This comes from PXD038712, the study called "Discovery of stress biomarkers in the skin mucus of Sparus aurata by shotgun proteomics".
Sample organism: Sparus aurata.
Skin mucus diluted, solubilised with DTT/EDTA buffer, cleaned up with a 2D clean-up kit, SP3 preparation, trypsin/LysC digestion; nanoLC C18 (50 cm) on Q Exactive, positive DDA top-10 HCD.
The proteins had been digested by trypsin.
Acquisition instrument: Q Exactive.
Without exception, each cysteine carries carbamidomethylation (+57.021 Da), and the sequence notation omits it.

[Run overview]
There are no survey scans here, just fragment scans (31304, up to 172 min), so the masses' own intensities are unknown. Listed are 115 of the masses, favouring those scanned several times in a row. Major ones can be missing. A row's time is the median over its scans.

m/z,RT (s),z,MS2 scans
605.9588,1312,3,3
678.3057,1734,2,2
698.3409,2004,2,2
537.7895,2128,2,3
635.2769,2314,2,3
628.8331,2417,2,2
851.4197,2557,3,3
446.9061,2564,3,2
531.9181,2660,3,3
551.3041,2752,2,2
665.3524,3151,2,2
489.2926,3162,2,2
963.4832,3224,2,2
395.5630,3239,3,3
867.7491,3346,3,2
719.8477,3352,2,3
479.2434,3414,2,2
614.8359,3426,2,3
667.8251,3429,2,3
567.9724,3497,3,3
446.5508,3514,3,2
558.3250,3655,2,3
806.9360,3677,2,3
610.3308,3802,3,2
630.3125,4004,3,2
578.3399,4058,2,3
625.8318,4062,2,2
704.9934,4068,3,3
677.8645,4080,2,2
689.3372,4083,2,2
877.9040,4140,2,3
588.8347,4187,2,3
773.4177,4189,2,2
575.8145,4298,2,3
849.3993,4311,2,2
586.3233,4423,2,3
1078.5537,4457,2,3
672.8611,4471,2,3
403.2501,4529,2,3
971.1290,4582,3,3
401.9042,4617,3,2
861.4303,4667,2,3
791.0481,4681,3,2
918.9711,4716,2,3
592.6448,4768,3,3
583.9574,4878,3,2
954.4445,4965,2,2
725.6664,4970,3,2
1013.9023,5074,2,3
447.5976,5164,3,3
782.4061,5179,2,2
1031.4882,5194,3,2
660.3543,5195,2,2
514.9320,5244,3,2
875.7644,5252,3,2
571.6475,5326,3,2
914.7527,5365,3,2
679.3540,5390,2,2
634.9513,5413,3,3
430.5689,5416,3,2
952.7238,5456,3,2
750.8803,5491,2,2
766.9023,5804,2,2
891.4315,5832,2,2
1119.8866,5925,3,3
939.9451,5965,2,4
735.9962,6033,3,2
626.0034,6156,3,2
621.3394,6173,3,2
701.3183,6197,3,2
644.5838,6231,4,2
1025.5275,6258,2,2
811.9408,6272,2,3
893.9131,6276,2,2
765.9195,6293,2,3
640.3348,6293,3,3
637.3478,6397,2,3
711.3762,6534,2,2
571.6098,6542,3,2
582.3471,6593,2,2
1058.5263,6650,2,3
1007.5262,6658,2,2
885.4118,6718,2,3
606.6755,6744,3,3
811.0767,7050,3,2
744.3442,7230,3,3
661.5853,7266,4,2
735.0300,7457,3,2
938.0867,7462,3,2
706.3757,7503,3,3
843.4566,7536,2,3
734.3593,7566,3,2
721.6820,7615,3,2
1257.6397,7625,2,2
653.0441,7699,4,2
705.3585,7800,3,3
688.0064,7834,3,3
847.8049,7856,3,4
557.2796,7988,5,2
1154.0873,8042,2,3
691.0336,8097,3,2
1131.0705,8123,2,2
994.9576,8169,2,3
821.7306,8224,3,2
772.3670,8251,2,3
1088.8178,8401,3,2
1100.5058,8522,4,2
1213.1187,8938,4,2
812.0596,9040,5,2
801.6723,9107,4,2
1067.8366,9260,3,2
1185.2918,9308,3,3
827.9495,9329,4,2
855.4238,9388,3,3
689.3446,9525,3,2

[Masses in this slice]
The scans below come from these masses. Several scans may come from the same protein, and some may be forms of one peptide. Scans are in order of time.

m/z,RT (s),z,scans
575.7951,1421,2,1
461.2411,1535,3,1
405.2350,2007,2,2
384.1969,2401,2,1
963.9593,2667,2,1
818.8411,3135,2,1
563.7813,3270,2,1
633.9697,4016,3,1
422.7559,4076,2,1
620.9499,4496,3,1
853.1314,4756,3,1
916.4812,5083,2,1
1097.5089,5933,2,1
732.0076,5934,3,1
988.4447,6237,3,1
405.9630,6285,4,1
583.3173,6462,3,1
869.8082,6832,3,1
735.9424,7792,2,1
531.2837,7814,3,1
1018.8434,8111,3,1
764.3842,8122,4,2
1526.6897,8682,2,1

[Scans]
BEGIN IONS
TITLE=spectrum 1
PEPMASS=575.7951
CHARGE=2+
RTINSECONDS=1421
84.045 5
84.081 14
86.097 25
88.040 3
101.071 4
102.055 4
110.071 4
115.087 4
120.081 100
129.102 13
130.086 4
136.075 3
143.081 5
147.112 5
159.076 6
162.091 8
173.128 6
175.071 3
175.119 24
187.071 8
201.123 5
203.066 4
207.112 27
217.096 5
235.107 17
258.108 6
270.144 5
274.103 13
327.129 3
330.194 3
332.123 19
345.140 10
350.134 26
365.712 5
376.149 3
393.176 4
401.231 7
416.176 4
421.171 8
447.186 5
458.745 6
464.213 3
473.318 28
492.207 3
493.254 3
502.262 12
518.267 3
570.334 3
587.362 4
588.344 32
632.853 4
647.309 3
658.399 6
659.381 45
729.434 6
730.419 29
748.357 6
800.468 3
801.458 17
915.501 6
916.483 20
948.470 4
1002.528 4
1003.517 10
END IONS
Candidates, best first:
- FSDAAAN[Deamidated]GIKR, 0.95
Ions assigned: 84.081 is imm K-NH3, 86.097 is imm L/I, 88.040 is imm D, 115.087 is int(AA-CO), 120.081 is imm F, 143.081 is int(AA), 159.076 is int(DA-CO), 175.071 is int(SD-CO), 175.119 is y1, 187.071 is int(DA), 203.066 is int(SD), 207.112 is a2, 217.096 is b2-H2O, 235.107 is b2, 258.108 is int(DAA), 274.103 is int(SDA), 330.194 is y6++, 332.123 is b3-H2O, 345.140 is int(SDAA), 350.134 is b3, 365.712 is y7++, 393.176 is a4, 401.231 is y8++, 421.171 is b4, 458.745 is y9++, 464.213 is a5, 473.318 is y4, 492.207 is b5, 493.254 is y10-H2O++, 502.262 is y10++, 588.344 is y5, 659.381 is y6, 730.419 is y7, 801.458 is y8, 916.483 is y9, 1003.517 is y10

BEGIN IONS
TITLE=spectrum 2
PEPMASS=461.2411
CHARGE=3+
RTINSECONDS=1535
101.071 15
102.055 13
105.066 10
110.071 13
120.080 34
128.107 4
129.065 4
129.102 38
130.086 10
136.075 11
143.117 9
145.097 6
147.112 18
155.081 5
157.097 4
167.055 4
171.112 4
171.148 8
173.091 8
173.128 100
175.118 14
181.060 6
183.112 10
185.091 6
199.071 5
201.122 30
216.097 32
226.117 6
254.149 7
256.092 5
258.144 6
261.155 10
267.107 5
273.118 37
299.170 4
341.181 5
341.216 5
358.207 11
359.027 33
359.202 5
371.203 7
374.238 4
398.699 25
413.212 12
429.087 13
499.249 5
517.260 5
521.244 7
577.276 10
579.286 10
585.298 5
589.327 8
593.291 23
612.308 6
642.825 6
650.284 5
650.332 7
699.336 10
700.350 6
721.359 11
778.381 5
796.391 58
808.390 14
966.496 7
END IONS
Candidates, best first:
- SLSQGIPSAQHEK, 0.99
Ions assigned: 101.071 is imm Q, 102.055 is imm E, 110.071 is imm H, 129.102 is y1-H2O, 130.086 is y1-NH3, 147.112 is y1, 173.128 is a2, 183.112 is b2-H2O, 201.122 is b2, 258.144 is y2-H2O, 273.118 is int(SQG), 299.170 is int(QGI), 398.699 is y7++, 413.212 is y3, 521.244 is int(PSAQH), 612.308 is y5, 650.284 is int(PSAQHE), 699.336 is y6, 778.381 is y7-H2O, 796.391 is y7, 966.496 is y9

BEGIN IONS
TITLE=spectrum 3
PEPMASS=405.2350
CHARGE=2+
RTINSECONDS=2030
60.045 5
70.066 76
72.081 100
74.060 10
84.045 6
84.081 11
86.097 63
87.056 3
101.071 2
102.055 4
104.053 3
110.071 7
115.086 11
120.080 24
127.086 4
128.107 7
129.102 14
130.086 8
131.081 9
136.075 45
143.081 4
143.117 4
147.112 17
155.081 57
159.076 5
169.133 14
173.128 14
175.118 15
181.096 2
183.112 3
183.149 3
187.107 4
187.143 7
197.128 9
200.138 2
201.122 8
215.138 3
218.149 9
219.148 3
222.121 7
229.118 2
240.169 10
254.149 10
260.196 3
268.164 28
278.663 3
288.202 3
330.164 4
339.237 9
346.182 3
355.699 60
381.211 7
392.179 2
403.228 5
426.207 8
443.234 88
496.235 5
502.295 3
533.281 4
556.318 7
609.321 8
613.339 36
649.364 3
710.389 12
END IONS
Candidates, best first:
- VPGLPGNR, 0.99
Ions assigned: 70.066 is imm P, 72.081 is imm V, 86.097 is imm L/I, 87.056 is imm N, 127.086 is int(PG-CO), 155.081 is int(PG), 169.133 is a2, 175.118 is y1, 197.128 is b2, 222.121 is y4++, 254.149 is b3, 268.164 is int(PGL), 278.663 is y5++, 346.182 is y3, 355.699 is y7++, 426.207 is y4-NH3, 443.234 is y4, 556.318 is y5, 613.339 is y6, 710.389 is y7

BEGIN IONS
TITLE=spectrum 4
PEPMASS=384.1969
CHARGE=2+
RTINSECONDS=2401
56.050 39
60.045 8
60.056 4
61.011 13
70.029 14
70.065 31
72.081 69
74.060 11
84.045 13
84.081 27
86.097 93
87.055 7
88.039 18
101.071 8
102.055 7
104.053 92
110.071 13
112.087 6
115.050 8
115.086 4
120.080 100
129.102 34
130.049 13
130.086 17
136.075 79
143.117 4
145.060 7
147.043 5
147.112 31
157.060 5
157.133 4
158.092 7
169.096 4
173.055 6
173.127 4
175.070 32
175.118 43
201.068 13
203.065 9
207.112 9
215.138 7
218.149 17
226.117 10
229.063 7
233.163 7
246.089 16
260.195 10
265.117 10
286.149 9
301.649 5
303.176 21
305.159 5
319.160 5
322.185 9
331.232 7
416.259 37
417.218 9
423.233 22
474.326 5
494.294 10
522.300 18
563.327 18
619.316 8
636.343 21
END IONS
Candidates, best first: not identified

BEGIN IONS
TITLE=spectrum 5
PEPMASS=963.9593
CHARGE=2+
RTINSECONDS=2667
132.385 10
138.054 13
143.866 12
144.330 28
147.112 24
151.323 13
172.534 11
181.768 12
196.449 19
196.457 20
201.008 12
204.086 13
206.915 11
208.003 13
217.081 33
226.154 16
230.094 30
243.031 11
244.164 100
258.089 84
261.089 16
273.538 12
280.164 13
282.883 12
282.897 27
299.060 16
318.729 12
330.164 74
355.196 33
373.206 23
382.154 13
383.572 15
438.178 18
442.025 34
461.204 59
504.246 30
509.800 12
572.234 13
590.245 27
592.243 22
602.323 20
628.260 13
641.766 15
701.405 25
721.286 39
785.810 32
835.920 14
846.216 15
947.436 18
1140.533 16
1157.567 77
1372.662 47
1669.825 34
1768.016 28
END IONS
Candidates, best first:
- PCPTVSQPICANGNNAVK, 0.90
Ions assigned: 147.112 is y1, 230.094 is a2, 258.089 is b2, 438.178 is b4-H2O, 602.323 is y6, 947.436 is y9, 1157.567 is y11, 1372.662 is y13, 1669.825 is y16

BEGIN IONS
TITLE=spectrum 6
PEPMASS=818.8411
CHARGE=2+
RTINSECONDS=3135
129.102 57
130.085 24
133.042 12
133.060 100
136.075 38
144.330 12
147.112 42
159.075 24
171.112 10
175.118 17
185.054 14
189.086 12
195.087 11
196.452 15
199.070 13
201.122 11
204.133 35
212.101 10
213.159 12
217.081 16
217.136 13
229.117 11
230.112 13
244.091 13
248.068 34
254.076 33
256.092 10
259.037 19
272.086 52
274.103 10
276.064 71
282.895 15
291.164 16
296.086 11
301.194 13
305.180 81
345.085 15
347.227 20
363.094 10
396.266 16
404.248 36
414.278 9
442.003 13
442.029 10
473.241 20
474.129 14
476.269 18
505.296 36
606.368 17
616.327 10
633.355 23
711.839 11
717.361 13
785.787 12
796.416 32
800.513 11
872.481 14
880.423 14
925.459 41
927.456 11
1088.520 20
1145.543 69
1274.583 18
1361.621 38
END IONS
Candidates, best first:
- N[Deamidated]CSEGYEYQTVTGK, 0.99
Ions assigned: 129.102 is y1-H2O, 130.085 is y1-NH3, 133.042 is imm C(cam), 136.075 is imm Y, 147.112 is y1, 159.075 is int(TG), 189.086 is int(SE-CO), 199.070 is int(SE-H2O), 201.122 is int(TV), 204.133 is y2, 212.101 is int(QT-H2O), 217.081 is int(SE), 230.112 is int(QT), 248.068 is a2, 256.092 is int(SEG-H2O), 259.037 is b2-NH3, 274.103 is int(SEG), 276.064 is b2, 305.180 is y3, 345.085 is b3-H2O, 363.094 is b3, 404.248 is y4, 474.129 is b4-H2O, 505.296 is y5, 616.327 is y6-NH3, 633.355 is y6, 796.416 is y7, 925.459 is y8, 1088.520 is y9, 1145.543 is y10, 1274.583 is y11, 1361.621 is y12

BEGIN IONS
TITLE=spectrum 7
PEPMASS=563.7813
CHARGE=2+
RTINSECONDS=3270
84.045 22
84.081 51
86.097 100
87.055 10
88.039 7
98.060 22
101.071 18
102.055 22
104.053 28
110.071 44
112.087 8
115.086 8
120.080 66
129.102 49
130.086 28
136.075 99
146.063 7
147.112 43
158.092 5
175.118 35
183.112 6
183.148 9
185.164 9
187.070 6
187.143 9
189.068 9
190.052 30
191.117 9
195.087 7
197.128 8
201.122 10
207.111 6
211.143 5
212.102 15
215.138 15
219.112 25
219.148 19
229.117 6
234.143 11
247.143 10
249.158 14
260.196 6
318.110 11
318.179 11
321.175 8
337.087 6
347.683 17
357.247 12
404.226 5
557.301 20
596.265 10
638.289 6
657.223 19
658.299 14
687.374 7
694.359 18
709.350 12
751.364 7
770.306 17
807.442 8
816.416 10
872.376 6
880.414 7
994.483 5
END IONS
Candidates, best first:
- VFELM[Oxidation]TNTR, 0.99
Ions assigned: 84.045 is imm E-H2O, 86.097 is imm L/I, 87.055 is imm N, 102.055 is imm E, 104.053 is imm M, 112.087 is imm R-NH3, 120.080 is imm F, 158.092 is y1-NH3, 175.118 is y1, 219.148 is a2, 247.143 is b2, 638.289 is y5, 687.374 is y6-CH4SO, 816.416 is y7-CH4SO, 880.414 is y7
Likely interfering peptide: FAVLHGEVPR/2 at m/z 562.81, with 219.112 is b2, 318.179 is b3, 557.301 is y5, 694.359 is y6, 807.442 is y7

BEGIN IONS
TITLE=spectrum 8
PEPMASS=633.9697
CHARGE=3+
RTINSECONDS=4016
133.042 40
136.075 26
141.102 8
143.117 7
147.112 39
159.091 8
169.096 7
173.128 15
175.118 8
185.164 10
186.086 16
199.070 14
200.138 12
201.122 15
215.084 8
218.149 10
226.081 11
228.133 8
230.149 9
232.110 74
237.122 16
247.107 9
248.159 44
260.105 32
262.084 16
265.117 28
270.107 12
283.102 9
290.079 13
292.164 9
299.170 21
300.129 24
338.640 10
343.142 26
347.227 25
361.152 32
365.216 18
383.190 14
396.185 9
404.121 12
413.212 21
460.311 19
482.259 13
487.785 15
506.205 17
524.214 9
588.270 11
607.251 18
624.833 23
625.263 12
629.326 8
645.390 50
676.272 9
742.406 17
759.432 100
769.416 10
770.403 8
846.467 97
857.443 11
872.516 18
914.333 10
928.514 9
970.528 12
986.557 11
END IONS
Candidates, best first:
- CVTYTCENINGQLVTK, 0.99
Ions assigned: 133.042 is a1, 136.075 is imm Y, 147.112 is y1, 173.128 is int(VT-CO), 186.086 is int(GQ), 200.138 is int(NI-CO), 201.122 is int(VT), 228.133 is int(NI), 230.149 is y2-H2O, 232.110 is a2, 237.122 is int(TY-CO), 247.107 is int(TY-H2O), 248.159 is y2, 260.105 is b2, 262.084 is int(TC), 265.117 is int(TY), 290.079 is int(CE), 299.170 is int(GQL), 300.129 is int(NGQ), 343.142 is b3-H2O, 347.227 is y3, 361.152 is b3, 404.121 is int(CEN), 413.212 is int(INGQ), 460.311 is y4, 506.205 is b4-H2O, 524.214 is b4, 607.251 is b5-H2O, 625.263 is b5, 645.390 is y6, 742.406 is y7-NH3, 759.432 is y7, 872.516 is y8, 914.333 is b7, 986.557 is y9

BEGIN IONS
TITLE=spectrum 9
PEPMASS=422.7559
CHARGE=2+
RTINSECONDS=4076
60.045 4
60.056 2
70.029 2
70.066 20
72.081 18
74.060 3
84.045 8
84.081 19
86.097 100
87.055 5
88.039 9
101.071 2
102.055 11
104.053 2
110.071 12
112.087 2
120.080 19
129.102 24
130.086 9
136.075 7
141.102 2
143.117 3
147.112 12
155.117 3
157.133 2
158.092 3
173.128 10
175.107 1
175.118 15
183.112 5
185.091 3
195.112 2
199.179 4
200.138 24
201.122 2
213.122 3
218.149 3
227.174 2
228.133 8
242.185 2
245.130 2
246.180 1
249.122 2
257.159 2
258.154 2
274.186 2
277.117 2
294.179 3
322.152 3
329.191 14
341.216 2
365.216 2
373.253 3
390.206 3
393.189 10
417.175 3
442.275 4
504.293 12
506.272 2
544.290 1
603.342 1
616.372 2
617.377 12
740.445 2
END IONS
Candidates, best first:
- NLIMVVR, 0.98
Ions assigned: 72.081 is imm V, 86.097 is imm L/I, 87.055 is a1, 104.053 is imm M, 112.087 is imm R-NH3, 158.092 is y1-NH3, 175.118 is y1, 199.179 is int(LI-CO), 200.138 is a2, 227.174 is int(LI), 228.133 is b2, 245.130 is int(IM), 257.159 is y2-NH3, 274.186 is y2, 341.216 is b3, 373.253 is y3, 504.293 is y4, 617.377 is y5

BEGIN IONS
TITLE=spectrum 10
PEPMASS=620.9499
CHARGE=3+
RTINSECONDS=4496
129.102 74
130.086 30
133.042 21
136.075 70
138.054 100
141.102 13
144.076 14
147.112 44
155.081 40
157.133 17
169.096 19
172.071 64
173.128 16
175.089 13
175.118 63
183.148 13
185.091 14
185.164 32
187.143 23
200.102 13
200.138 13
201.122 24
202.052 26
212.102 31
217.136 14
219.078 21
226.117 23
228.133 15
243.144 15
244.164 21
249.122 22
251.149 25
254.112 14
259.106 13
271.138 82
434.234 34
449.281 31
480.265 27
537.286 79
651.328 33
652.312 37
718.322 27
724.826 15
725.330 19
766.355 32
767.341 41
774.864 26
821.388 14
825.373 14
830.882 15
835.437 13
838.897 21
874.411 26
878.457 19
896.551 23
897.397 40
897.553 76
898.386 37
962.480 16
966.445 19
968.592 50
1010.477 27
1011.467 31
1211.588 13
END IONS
Candidates, best first:
- AM[Oxidation]GPNYSIIMDN[Deamidated]GPAHR, 0.95
Ions assigned: 136.075 is imm Y, 155.081 is b2-CH4SO, 175.118 is y1, 212.102 is b3-CH4SO, 219.078 is b2, 226.117 is int(GPA), 480.265 is y4, 537.286 is y5, 652.312 is y6, 767.341 is y7, 898.386 is y8, 1011.467 is y9, 1211.588 is y11

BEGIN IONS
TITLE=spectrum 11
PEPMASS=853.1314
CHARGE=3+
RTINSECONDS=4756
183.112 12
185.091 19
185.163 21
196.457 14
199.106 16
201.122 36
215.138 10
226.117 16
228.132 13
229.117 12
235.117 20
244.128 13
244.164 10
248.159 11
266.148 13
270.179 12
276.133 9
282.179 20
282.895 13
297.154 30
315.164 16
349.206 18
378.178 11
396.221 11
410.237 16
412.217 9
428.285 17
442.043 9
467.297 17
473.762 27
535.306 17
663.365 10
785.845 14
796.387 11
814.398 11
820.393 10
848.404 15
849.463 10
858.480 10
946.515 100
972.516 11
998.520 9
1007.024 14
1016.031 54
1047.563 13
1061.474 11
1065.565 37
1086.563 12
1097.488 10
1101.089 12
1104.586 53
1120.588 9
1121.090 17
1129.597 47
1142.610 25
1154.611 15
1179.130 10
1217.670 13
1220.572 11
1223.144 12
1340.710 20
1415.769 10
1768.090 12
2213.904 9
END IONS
Candidates, best first:
- LSVGAVSSRPSTPTIGTPSVQSVTTK, 0.99
Ions assigned: 183.112 is b2-H2O, 185.091 is int(PS), 199.106 is int(TP), 201.122 is b2, 215.138 is int(TI), 226.117 is int(SVG-H2O), 228.132 is int(VQ), 244.128 is int(SVG), 248.159 is y2, 282.179 is b3-H2O, 297.154 is int(SVQ-H2O), 315.164 is int(SVQ), 349.206 is y3, 410.237 is b5-H2O, 412.217 is int(PSVQ), 473.762 is y9++, 535.306 is y5, 663.365 is y6, 849.463 is y8, 946.515 is y9, 972.516 is y19++, 1007.024 is y20-H2O++, 1016.031 is y20++, 1047.563 is y10, 1065.565 is y21++, 1086.563 is y11-H2O, 1101.089 is y22++, 1104.586 is y11, 1120.588 is y23-H2O++, 1121.090 is y23-NH3++, 1129.597 is y23++, 1142.610 is b12, 1179.130 is y24++, 1217.670 is y12, 1340.710 is b14, 1415.769 is y14

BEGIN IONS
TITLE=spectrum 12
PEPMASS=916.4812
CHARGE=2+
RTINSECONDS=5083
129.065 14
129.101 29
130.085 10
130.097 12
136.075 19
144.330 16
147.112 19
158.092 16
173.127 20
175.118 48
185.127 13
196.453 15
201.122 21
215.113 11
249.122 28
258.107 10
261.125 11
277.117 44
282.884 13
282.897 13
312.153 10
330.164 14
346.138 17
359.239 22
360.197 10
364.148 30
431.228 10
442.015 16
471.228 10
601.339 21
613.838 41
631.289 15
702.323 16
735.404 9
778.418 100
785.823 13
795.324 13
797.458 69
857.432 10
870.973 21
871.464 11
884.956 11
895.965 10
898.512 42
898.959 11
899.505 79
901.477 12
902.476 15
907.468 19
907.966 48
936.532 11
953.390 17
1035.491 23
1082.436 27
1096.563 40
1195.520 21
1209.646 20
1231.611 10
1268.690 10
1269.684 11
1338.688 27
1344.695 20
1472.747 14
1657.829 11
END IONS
Candidates, best first:
- FESLELCRPVLQQGR, 0.99
Ions assigned: 158.092 is y1-NH3, 173.127 is int(SL-CO), 175.118 is y1, 201.122 is int(SL), 215.113 is y2-NH3, 249.122 is a2, 277.117 is b2, 312.153 is int(ESL-H2O), 330.164 is int(ESL), 346.138 is b3-H2O, 360.197 is y3, 364.148 is b3, 471.228 is y4-NH3, 601.339 is y5, 613.838 is y10++, 778.418 is y13++, 797.458 is y7, 907.468 is precursor-H2O++, 907.966 is precursor-NH3++, 936.532 is y8-NH3, 1035.491 is b8, 1096.563 is y9-NH3, 1209.646 is y10-NH3, 1231.611 is b10, 1338.688 is y11-NH3, 1344.695 is b11, 1472.747 is b12, 1657.829 is b14

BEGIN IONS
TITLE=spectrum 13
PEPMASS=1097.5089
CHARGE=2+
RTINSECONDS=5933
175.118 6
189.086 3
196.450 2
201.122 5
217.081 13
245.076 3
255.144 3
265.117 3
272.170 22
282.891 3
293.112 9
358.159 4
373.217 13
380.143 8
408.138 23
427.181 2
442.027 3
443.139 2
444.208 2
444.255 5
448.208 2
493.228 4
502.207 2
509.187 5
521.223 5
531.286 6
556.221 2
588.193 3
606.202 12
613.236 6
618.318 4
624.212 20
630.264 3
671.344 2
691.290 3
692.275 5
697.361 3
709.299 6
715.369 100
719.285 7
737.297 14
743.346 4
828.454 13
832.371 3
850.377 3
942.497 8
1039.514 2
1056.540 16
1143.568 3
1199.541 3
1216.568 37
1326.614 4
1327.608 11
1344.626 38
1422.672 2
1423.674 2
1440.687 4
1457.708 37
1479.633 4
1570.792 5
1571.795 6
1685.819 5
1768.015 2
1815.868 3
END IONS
Candidates, best first:
- SEYEDILQCNNLPSSATPR, 0.99
Ions assigned: 175.118 is y1, 189.086 is a2, 217.081 is b2, 245.076 is int(ED), 255.144 is y2-NH3, 265.117 is int(EY-CO), 272.170 is y2, 293.112 is int(EY), 358.159 is int(EDI), 373.217 is y3, 380.143 is b3, 408.138 is int(YED), 444.208 is int(PSSAT), 444.255 is y4, 502.207 is int(CNNL), 509.187 is b4, 521.223 is int(YEDI), 531.286 is y5, 606.202 is b5-H2O, 618.318 is y6, 624.212 is b5, 697.361 is y7-H2O, 709.299 is a6, 715.369 is y7, 719.285 is b6-H2O, 737.297 is b6, 828.454 is y8, 832.371 is b7-H2O, 850.377 is b7, 942.497 is y9, 1039.514 is y10-NH3, 1056.540 is y10, 1199.541 is y11-NH3, 1216.568 is y11, 1326.614 is y12-H2O, 1327.608 is y12-NH3, 1344.626 is y12, 1440.687 is y13-NH3, 1457.708 is y13, 1479.633 is b12, 1570.792 is y14, 1571.795 is y14 13C, 1685.819 is y15

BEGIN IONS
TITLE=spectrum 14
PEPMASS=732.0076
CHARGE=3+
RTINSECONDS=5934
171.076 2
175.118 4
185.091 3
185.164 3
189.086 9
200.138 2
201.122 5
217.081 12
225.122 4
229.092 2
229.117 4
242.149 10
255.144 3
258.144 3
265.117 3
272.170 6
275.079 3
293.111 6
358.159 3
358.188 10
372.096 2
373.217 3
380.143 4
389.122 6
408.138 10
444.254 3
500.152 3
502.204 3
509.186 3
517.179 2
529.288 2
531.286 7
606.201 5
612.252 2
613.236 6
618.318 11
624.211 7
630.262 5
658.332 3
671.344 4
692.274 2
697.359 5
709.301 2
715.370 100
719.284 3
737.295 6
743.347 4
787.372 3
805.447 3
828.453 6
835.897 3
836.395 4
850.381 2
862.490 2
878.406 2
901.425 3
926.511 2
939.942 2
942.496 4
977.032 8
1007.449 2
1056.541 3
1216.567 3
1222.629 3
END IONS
Same neutral mass as scan 13, at another charge and at about the same time. Shared peaks include that scan's y4, y5, y6, y7, y8, y9, y10 and y11.
Candidates, best first:
- SEYEDILQCNNLPSSATPR, 0.99
Ions assigned: 175.118 is y1, 185.091 is int(PS), 189.086 is a2, 201.122 is int(DI-CO), 217.081 is b2, 229.092 is int(NN), 229.117 is int(DI), 242.149 is int(LQ), 255.144 is y2-NH3, 265.117 is int(EY-CO), 272.170 is y2, 275.079 is int(CN), 293.111 is int(EY), 358.159 is int(EDI), 358.188 is y7++, 373.217 is y3, 380.143 is b3, 389.122 is int(CNN), 408.138 is int(YED), 444.254 is y4, 502.204 is int(CNNL), 509.186 is b4, 517.179 is int(QCNN), 531.286 is y5, 606.201 is b5-H2O, 618.318 is y6, 624.211 is b5, 697.359 is y7-H2O, 709.301 is a6, 715.370 is y7, 719.284 is b6-H2O, 737.295 is b6, 828.453 is y8, 850.381 is b7, 942.496 is y9, 1056.541 is y10, 1216.567 is y11

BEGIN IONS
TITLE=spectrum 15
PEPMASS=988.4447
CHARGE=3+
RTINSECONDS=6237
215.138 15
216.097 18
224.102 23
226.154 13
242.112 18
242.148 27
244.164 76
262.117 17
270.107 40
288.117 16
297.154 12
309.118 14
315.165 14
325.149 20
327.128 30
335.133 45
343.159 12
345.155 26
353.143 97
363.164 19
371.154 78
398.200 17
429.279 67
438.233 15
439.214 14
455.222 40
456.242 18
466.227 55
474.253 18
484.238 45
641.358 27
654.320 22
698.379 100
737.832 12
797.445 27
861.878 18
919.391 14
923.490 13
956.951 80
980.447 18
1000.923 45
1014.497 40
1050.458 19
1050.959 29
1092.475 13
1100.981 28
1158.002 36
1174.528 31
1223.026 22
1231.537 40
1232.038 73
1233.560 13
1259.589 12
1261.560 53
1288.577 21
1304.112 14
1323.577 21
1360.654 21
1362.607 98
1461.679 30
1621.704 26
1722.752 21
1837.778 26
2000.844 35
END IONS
Candidates, best first:
- EGTTLFNTVYDTCVTSCGCVGPDGKPK, 0.99
Ions assigned: 215.138 is int(TL), 216.097 is int(NT), 226.154 is y2-H2O, 244.164 is y2, 262.117 is int(FN), 270.107 is b3-H2O, 288.117 is b3, 297.154 is int(NTV-H2O), 315.165 is int(NTV), 327.128 is int(GPDG), 345.155 is int(FNT-H2O), 363.164 is int(FNT), 371.154 is b4-H2O, 398.200 is int(PDGK), 429.279 is y4, 484.238 is b5-H2O, 641.358 is y6, 698.379 is y7, 797.445 is y8, 861.878 is y16++, 919.391 is y17++, 1000.923 is y18++, 1014.497 is y10, 1050.458 is y19++, 1050.959 is y19++ 13C, 1092.475 is y20-NH3++, 1100.981 is y20++, 1158.002 is y21++, 1174.528 is y11, 1223.026 is y22-NH3++, 1231.537 is y22++, 1232.038 is y22++ 13C, 1261.560 is y12, 1362.607 is y13, 1461.679 is y14, 1621.704 is y15, 1722.752 is y16, 1837.778 is y17, 2000.844 is y18

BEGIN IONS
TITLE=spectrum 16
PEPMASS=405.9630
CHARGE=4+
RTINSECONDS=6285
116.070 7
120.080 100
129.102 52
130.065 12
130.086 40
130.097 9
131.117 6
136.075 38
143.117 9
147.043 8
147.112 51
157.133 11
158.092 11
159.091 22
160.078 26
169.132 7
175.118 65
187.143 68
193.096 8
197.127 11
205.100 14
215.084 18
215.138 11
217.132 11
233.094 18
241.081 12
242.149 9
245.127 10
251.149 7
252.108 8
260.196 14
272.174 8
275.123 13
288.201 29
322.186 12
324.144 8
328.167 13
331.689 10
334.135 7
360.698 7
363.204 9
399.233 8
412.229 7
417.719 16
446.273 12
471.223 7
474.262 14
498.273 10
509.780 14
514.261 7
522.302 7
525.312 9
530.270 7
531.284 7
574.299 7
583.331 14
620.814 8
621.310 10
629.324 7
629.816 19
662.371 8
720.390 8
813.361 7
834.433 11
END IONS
Candidates, best first:
- MTIQEALNHHWIK, 0.99
Ions assigned: 129.102 is y1-H2O, 130.086 is y1-NH3, 147.112 is y1, 159.091 is imm W, 205.100 is a2, 215.084 is b2-H2O, 233.094 is b2, 260.196 is y2, 328.167 is b3-H2O, 360.698 is y5++, 417.719 is y6++, 446.273 is y3, 474.262 is y7++, 509.780 is y8++, 574.299 is y9++, 583.331 is y4, 629.324 is y10-H2O++, 629.816 is y10-NH3++, 720.390 is y5, 834.433 is y6

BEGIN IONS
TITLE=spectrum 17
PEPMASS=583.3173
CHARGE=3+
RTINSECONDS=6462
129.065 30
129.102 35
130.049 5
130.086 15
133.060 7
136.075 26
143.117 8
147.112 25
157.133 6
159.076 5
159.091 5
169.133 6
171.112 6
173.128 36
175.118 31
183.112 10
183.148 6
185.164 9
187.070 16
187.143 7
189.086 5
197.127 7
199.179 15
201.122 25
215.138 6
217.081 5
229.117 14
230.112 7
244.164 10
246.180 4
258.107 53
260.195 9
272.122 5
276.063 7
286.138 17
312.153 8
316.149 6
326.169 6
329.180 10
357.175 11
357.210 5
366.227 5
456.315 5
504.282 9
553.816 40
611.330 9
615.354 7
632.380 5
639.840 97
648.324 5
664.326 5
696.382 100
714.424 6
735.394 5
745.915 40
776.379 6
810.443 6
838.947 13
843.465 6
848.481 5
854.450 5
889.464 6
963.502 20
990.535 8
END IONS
Candidates, best first:
- AGEVLGDVFEVSTIRR, 0.99
Ions assigned: 129.065 is b2, 143.117 is int(LG-CO), 159.076 is int(GE-CO), 171.112 is int(LG), 175.118 is y1, 187.070 is int(GE), 187.143 is int(TI-CO), 189.086 is int(ST), 197.127 is int(TI-H2O), 201.122 is int(EV-CO), 215.138 is int(TI), 229.117 is int(EV), 230.112 is a3, 258.107 is b3, 272.122 is int(GDV), 286.138 is int(GEV), 316.149 is int(EVS), 329.180 is a4, 357.175 is b4, 366.227 is y6++, 504.282 is y8++, 553.816 is y9++, 611.330 is y10++, 615.354 is y5-NH3, 632.380 is y5, 639.840 is y11++, 696.382 is y12++, 714.424 is y6-NH3, 745.915 is y13++, 810.443 is y14++, 838.947 is y15++, 843.465 is y7-NH3, 990.535 is y8-NH3

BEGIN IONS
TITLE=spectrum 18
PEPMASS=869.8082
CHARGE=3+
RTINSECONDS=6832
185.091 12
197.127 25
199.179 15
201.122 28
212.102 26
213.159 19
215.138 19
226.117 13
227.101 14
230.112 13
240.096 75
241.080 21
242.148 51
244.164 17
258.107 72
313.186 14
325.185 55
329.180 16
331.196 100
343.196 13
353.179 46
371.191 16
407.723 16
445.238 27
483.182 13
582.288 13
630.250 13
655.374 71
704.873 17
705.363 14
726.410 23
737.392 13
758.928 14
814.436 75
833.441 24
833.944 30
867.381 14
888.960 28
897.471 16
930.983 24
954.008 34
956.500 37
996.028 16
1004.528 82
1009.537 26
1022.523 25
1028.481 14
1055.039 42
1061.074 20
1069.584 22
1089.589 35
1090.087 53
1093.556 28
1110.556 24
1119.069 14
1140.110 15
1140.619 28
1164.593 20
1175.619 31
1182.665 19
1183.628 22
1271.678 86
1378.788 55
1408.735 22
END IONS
Candidates, best first:
- AGLSTGLTLQGTVHPELAQSGELTVK, 0.90
Ions assigned: 242.148 is b3, 313.186 is int(LAQ), 325.185 is int(TLQ-H2O), 329.180 is b4, 343.196 is int(TLQ), 704.873 is y13++, 833.441 is y16++, 833.944 is y16++ 13C, 888.960 is y17-NH3++, 897.471 is y17++, 954.008 is y18++, 996.028 is y19-NH3++, 1004.528 is y19++, 1061.074 is y20++, 1089.589 is y21++, 1090.087 is y21++ 13C, 1140.110 is y22++, 1140.619 is y22++ 13C, 1183.628 is y23++, 1271.678 is y12, 1408.735 is y13
Likely interfering peptide: EQLQTFSEEHPVLLTEAPLNPSK/3 at m/z 869.78, with 258.107 is b2, 331.196 is y3, 371.191 is b3, 445.238 is y4, 655.374 is y6, 726.410 is y7, 956.500 is y9, 1069.584 is y10, 1182.665 is y11, 1378.788 is y13

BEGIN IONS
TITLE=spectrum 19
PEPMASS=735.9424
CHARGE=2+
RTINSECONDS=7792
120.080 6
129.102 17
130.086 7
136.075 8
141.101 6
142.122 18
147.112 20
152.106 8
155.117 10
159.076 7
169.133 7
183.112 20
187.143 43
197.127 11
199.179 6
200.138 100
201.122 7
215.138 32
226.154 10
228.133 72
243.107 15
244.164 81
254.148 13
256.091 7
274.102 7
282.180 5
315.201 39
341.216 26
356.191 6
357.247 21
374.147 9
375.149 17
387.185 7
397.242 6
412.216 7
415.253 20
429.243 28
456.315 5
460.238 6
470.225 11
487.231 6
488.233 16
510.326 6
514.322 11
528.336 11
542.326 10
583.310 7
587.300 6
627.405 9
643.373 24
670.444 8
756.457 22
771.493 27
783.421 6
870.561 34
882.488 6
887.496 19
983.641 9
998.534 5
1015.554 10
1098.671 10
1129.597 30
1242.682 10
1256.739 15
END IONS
Candidates, best first:
- LTGTDIVTTLVIPK, 0.99
Ions assigned: 129.102 is y1-H2O, 130.086 is y1-NH3, 147.112 is y1, 187.143 is a2, 197.127 is b2-H2O, 215.138 is b2, 226.154 is y2-H2O, 244.164 is y2, 254.148 is b3-H2O, 256.091 is int(GTD-H2O), 274.102 is int(GTD), 357.247 is y3, 375.149 is int(TGTD), 387.185 is int(GTDI), 415.253 is int(IVTT), 456.315 is y4, 460.238 is a5, 470.225 is b5-H2O, 488.233 is b5, 583.310 is b6-H2O, 670.444 is y6, 771.493 is y7, 783.421 is b8-H2O, 870.561 is y8, 983.641 is y9, 1015.554 is b10, 1098.671 is y10, 1256.739 is y12
Likely interfering peptide: NLINQMLTINPAK/2 at m/z 735.41, with 228.133 is b2, 315.201 is y3, 341.216 is b3, 429.243 is y4, 542.326 is y5, 643.373 is y6, 756.457 is y7, 887.496 is y8, 1129.597 is y10, 1242.682 is y11

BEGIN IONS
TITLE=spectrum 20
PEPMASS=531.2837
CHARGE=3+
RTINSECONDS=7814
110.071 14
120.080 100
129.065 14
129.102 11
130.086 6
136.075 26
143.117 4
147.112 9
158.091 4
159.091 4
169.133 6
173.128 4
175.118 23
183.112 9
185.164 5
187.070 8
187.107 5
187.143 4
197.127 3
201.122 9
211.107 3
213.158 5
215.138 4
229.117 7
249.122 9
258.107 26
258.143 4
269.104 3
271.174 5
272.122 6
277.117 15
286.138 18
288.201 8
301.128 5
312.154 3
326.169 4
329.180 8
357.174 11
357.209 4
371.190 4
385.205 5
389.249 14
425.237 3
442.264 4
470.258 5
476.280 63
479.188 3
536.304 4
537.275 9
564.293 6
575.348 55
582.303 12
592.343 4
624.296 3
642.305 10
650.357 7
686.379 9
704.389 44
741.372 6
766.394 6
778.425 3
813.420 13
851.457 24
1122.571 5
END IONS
Relative to scan 17, this peptide measures about 156.10 Da lighter. Shared peaks include that scan's b2, b3, b4 and y1. Shifted by that mass: that scan's y5 to 476.280 (y4 here).
Candidates, best first:
- AGEVLGDVFEVSTIR, 0.99
Ions assigned: 120.080 is imm F, 129.065 is b2, 158.091 is y1-NH3, 175.118 is y1, 185.164 is int(VL-CO), 187.070 is int(GE), 187.107 is int(VS), 187.143 is int(TI-CO), 197.127 is int(TI-H2O), 201.122 is int(EV-CO), 211.107 is int(EV-H2O), 213.158 is int(VL), 215.138 is int(TI), 229.117 is int(EV), 249.122 is int(FE-CO), 258.107 is b3, 271.174 is y2-NH3, 272.122 is int(GDV), 277.117 is int(FE), 286.138 is int(GEV), 288.201 is y2, 329.180 is a4, 357.174 is b4, 385.205 is int(VLGD), 389.249 is y3, 442.264 is a5, 470.258 is b5, 476.280 is y4, 575.348 is y5, 624.296 is b7-H2O, 642.305 is b7, 686.379 is y6-H2O, 704.389 is y6, 741.372 is b8, 851.457 is y7, 1122.571 is y10

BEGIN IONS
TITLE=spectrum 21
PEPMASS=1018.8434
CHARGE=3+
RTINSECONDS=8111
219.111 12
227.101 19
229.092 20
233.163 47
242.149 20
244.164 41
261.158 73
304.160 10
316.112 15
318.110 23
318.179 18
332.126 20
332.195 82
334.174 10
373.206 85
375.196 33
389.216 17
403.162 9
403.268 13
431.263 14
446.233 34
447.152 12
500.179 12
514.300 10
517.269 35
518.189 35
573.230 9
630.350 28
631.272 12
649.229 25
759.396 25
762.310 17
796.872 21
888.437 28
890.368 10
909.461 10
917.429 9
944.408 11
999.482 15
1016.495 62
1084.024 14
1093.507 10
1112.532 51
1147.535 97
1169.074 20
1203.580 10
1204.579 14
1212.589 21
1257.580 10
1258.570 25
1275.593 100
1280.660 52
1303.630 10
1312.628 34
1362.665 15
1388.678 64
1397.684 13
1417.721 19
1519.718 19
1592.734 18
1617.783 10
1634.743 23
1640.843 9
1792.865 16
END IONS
Candidates, best first:
- IFAVAESLGGYESLAEHPAIMTHASVPEK, 0.99
Ions assigned: 219.111 is int(FA), 227.101 is int(PE), 233.163 is a2, 242.149 is int(AVA), 261.158 is b2, 318.179 is int(FAV), 332.195 is b3, 373.206 is y3, 375.196 is y7-H2O++, 389.216 is int(FAVA), 403.268 is a4, 431.263 is b4, 909.461 is y17++, 999.482 is y9, 1084.024 is y20++, 1112.532 is y21++, 1169.074 is y22++, 1203.580 is y23-H2O++, 1212.589 is y23++, 1280.660 is y12, 1303.630 is y25-H2O++, 1312.628 is y25++, 1388.678 is y27-H2O++, 1397.684 is y27++, 1417.721 is y13, 1617.783 is y15
Likely interfering peptide: AMEADMLQMQEELAAAER/2 at m/z 1018.96, with 304.160 is y2, 332.126 is b3, 403.162 is b4, 446.233 is y4, 517.269 is y5, 518.189 is b5, 630.350 is y6, 649.229 is b6, 759.396 is y7, 762.310 is b7, 888.437 is y8, 890.368 is b8, 1016.495 is y9, 1147.535 is y10, 1275.593 is y11, 1519.718 is y13, 1634.743 is y14

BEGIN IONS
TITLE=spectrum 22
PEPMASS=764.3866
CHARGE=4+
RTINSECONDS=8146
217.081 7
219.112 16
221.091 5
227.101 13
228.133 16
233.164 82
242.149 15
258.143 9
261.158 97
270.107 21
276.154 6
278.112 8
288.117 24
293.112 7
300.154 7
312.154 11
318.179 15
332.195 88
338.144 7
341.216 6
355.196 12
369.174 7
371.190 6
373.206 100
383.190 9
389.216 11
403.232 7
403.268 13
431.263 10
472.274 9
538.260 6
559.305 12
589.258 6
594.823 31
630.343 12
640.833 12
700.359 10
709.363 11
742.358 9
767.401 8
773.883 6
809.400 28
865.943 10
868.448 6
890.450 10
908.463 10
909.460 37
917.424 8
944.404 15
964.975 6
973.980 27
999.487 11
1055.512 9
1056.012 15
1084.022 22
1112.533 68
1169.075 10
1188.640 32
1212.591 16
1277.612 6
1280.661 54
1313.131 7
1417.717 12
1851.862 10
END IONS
The same neutral mass as scan 21, in a different charge state. The peaks in common include scan 21's y9, y12, y13, y17++, y20++, y21++, y22++ and y23++.
Candidates, best first:
- IFAVAESLGGYESLAEHPAIMTHASVPEK, 0.99
Ions assigned: 217.081 is int(ES), 219.112 is int(FA), 221.091 is int(GY), 227.101 is int(PE), 228.133 is int(LGG), 233.164 is a2, 242.149 is int(AVA), 258.143 is y2-H2O, 261.158 is b2, 270.107 is int(AES-H2O), 276.154 is y2, 278.112 is int(GGY), 288.117 is int(AES), 293.112 is int(YE), 300.154 is int(VAE), 318.179 is int(FAV), 332.195 is b3, 338.144 is int(AEH), 355.196 is y3-H2O, 371.190 is int(AVAE), 373.206 is y3, 389.216 is int(FAVA), 403.268 is a4, 431.263 is b4, 472.274 is y4, 559.305 is y5, 630.343 is y6, 640.833 is y12++, 700.359 is b7-H2O, 709.363 is y13++, 767.401 is y7, 773.883 is y14++, 809.400 is y15++, 865.943 is y16++, 868.448 is y8, 909.460 is y17++, 964.975 is y18-H2O++, 973.980 is y18++, 999.487 is y9, 1055.512 is y19++, 1056.012 is y19++ 13C, 1084.022 is y20++, 1112.533 is y21++, 1169.075 is y22++, 1212.591 is y23++, 1280.661 is y12, 1417.717 is y13

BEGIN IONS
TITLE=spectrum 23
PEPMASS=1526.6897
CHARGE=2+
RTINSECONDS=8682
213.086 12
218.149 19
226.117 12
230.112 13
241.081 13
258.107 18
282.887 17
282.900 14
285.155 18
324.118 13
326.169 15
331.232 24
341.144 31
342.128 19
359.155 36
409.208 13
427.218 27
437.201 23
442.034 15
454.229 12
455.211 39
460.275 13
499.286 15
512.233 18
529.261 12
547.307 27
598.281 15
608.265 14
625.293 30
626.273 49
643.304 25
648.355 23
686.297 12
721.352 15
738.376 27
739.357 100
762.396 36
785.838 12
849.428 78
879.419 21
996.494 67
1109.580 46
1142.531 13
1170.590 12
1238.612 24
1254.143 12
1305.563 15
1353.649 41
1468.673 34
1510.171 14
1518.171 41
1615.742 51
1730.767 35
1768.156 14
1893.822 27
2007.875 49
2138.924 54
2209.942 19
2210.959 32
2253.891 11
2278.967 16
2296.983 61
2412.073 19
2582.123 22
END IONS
Candidates, best first:
- QETLGNISAMNYDFDDELFSNTSELAK, 0.99
Ions assigned: 218.149 is y2, 230.112 is a2, 241.081 is b2-NH3, 258.107 is b2, 285.155 is int(LGN), 331.232 is y3, 341.144 is b3-H2O, 342.128 is b3-NH3, 359.155 is b3, 454.229 is b4-H2O, 455.211 is b4-NH3, 460.275 is y4, 512.233 is b5-NH3, 529.261 is b5, 547.307 is y5, 625.293 is b6-H2O, 626.273 is b6-NH3, 643.304 is b6, 648.355 is y6, 738.376 is b7-H2O, 739.357 is b7-NH3, 762.396 is y7, 849.428 is y8, 996.494 is y9, 1109.580 is y10, 1238.612 is y11, 1305.563 is b12-NH3, 1353.649 is y12, 1468.673 is y13, 1518.171 is precursor-NH3++, 1615.742 is y14, 1730.767 is y15, 1893.822 is y16, 2007.875 is y17, 2138.924 is y18, 2209.942 is y19, 2210.959 is y19 13C, 2278.967 is y20-H2O, 2296.983 is y20

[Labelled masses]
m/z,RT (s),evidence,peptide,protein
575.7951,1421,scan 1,FSDAAAN[Deamidated]GIKR,Zgc:152830 (A0A671U9K6)
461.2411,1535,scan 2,SLSQGIPSAQHEK,ACADVL
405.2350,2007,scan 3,VPGLPGNR,Zgc:152830 (A0A671U9K6)
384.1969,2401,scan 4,unassigned,-
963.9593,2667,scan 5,PCPTVSQPICANGNNAVK,Uncharacterized protein (A0A671UBK6)
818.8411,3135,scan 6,N[Deamidated]CSEGYEYQTVTGK,Uncharacterized protein (A0A671UBK6)
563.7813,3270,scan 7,VFELM[Oxidation]TNTR,PSME1
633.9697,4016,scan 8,CVTYTCENINGQLVTK,Uncharacterized protein (A0A671UBK6)
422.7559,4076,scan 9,NLIMVVR,a variant or close relative of cltca
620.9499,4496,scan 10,AM[Oxidation]GPNYSIIMDN[Deamidated]GPAHR,Zgc:152830 (A0A671U9K6)
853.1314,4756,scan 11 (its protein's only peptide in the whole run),LSVGAVSSRPSTPTIGTPSVQSVTTK,TAF9 (rests on one peptide)
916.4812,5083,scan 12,FESLELCRPVLQQGR,cltca
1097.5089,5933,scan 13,SEYEDILQCNNLPSSATPR,Zgc:152830 (A0A671U9K6)
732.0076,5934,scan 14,SEYEDILQCNNLPSSATPR,Zgc:152830 (A0A671U9K6)
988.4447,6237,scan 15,EGTTLFNTVYDTCVTSCGCVGPDGKPK,Uncharacterized protein (A0A671UBK6)
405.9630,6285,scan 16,MTIQEALNHHWIK,DAPK2
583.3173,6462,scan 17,AGEVLGDVFEVSTIRR,Zgc:152830 (A0A671U9K6)
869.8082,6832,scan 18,AGLSTGLTLQGTVHPELAQSGELTVK,ACADVL
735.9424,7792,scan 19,LTGTDIVTTLVIPK,Uncharacterized protein (A0A671UBK6)
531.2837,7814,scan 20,AGEVLGDVFEVSTIR,Zgc:152830 (A0A671U9K6)
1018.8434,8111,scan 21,IFAVAESLGGYESLAEHPAIMTHASVPEK,CTH
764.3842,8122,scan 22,IFAVAESLGGYESLAEHPAIMTHASVPEK,CTH
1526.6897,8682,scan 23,QETLGNISAMNYDFDDELFSNTSELAK,DAPK2

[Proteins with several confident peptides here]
- Scans 1, 3, 10, 13, 14, 17 and 20: 6 peptides of Zgc:152830 (zgc:152830, A0A671U9K6). These scans cover residues 62-69, 88-98, 386-402, 412-427 and 437-455 of its 517 residues.
- Scans 2 and 18: 2 peptides of Very long-chain specific acyl-CoA dehydrogenase, mitochondrial (ACADVL, A0A671WET0). These scans cover residues 518-543 and 593-605 of its 659 residues.
- Scans 5, 6, 8, 15 and 19: 5 peptides of Uncharacterized protein (A0A671UBK6). These scans cover residues 106-123, 240-253, 458-484, 843-856 and 891-906 of its 1041 residues.
- Scans 9 and 12: 2 peptides of Clathrin heavy chain (cltca, A0A671V0B5) or of its close relatives.
- Scans 16 and 23: 2 peptides of non-specific serine/threonine protein kinase (DAPK2, A0A671UI10). These scans cover residues 232-258 and 273-285 of its 496 residues.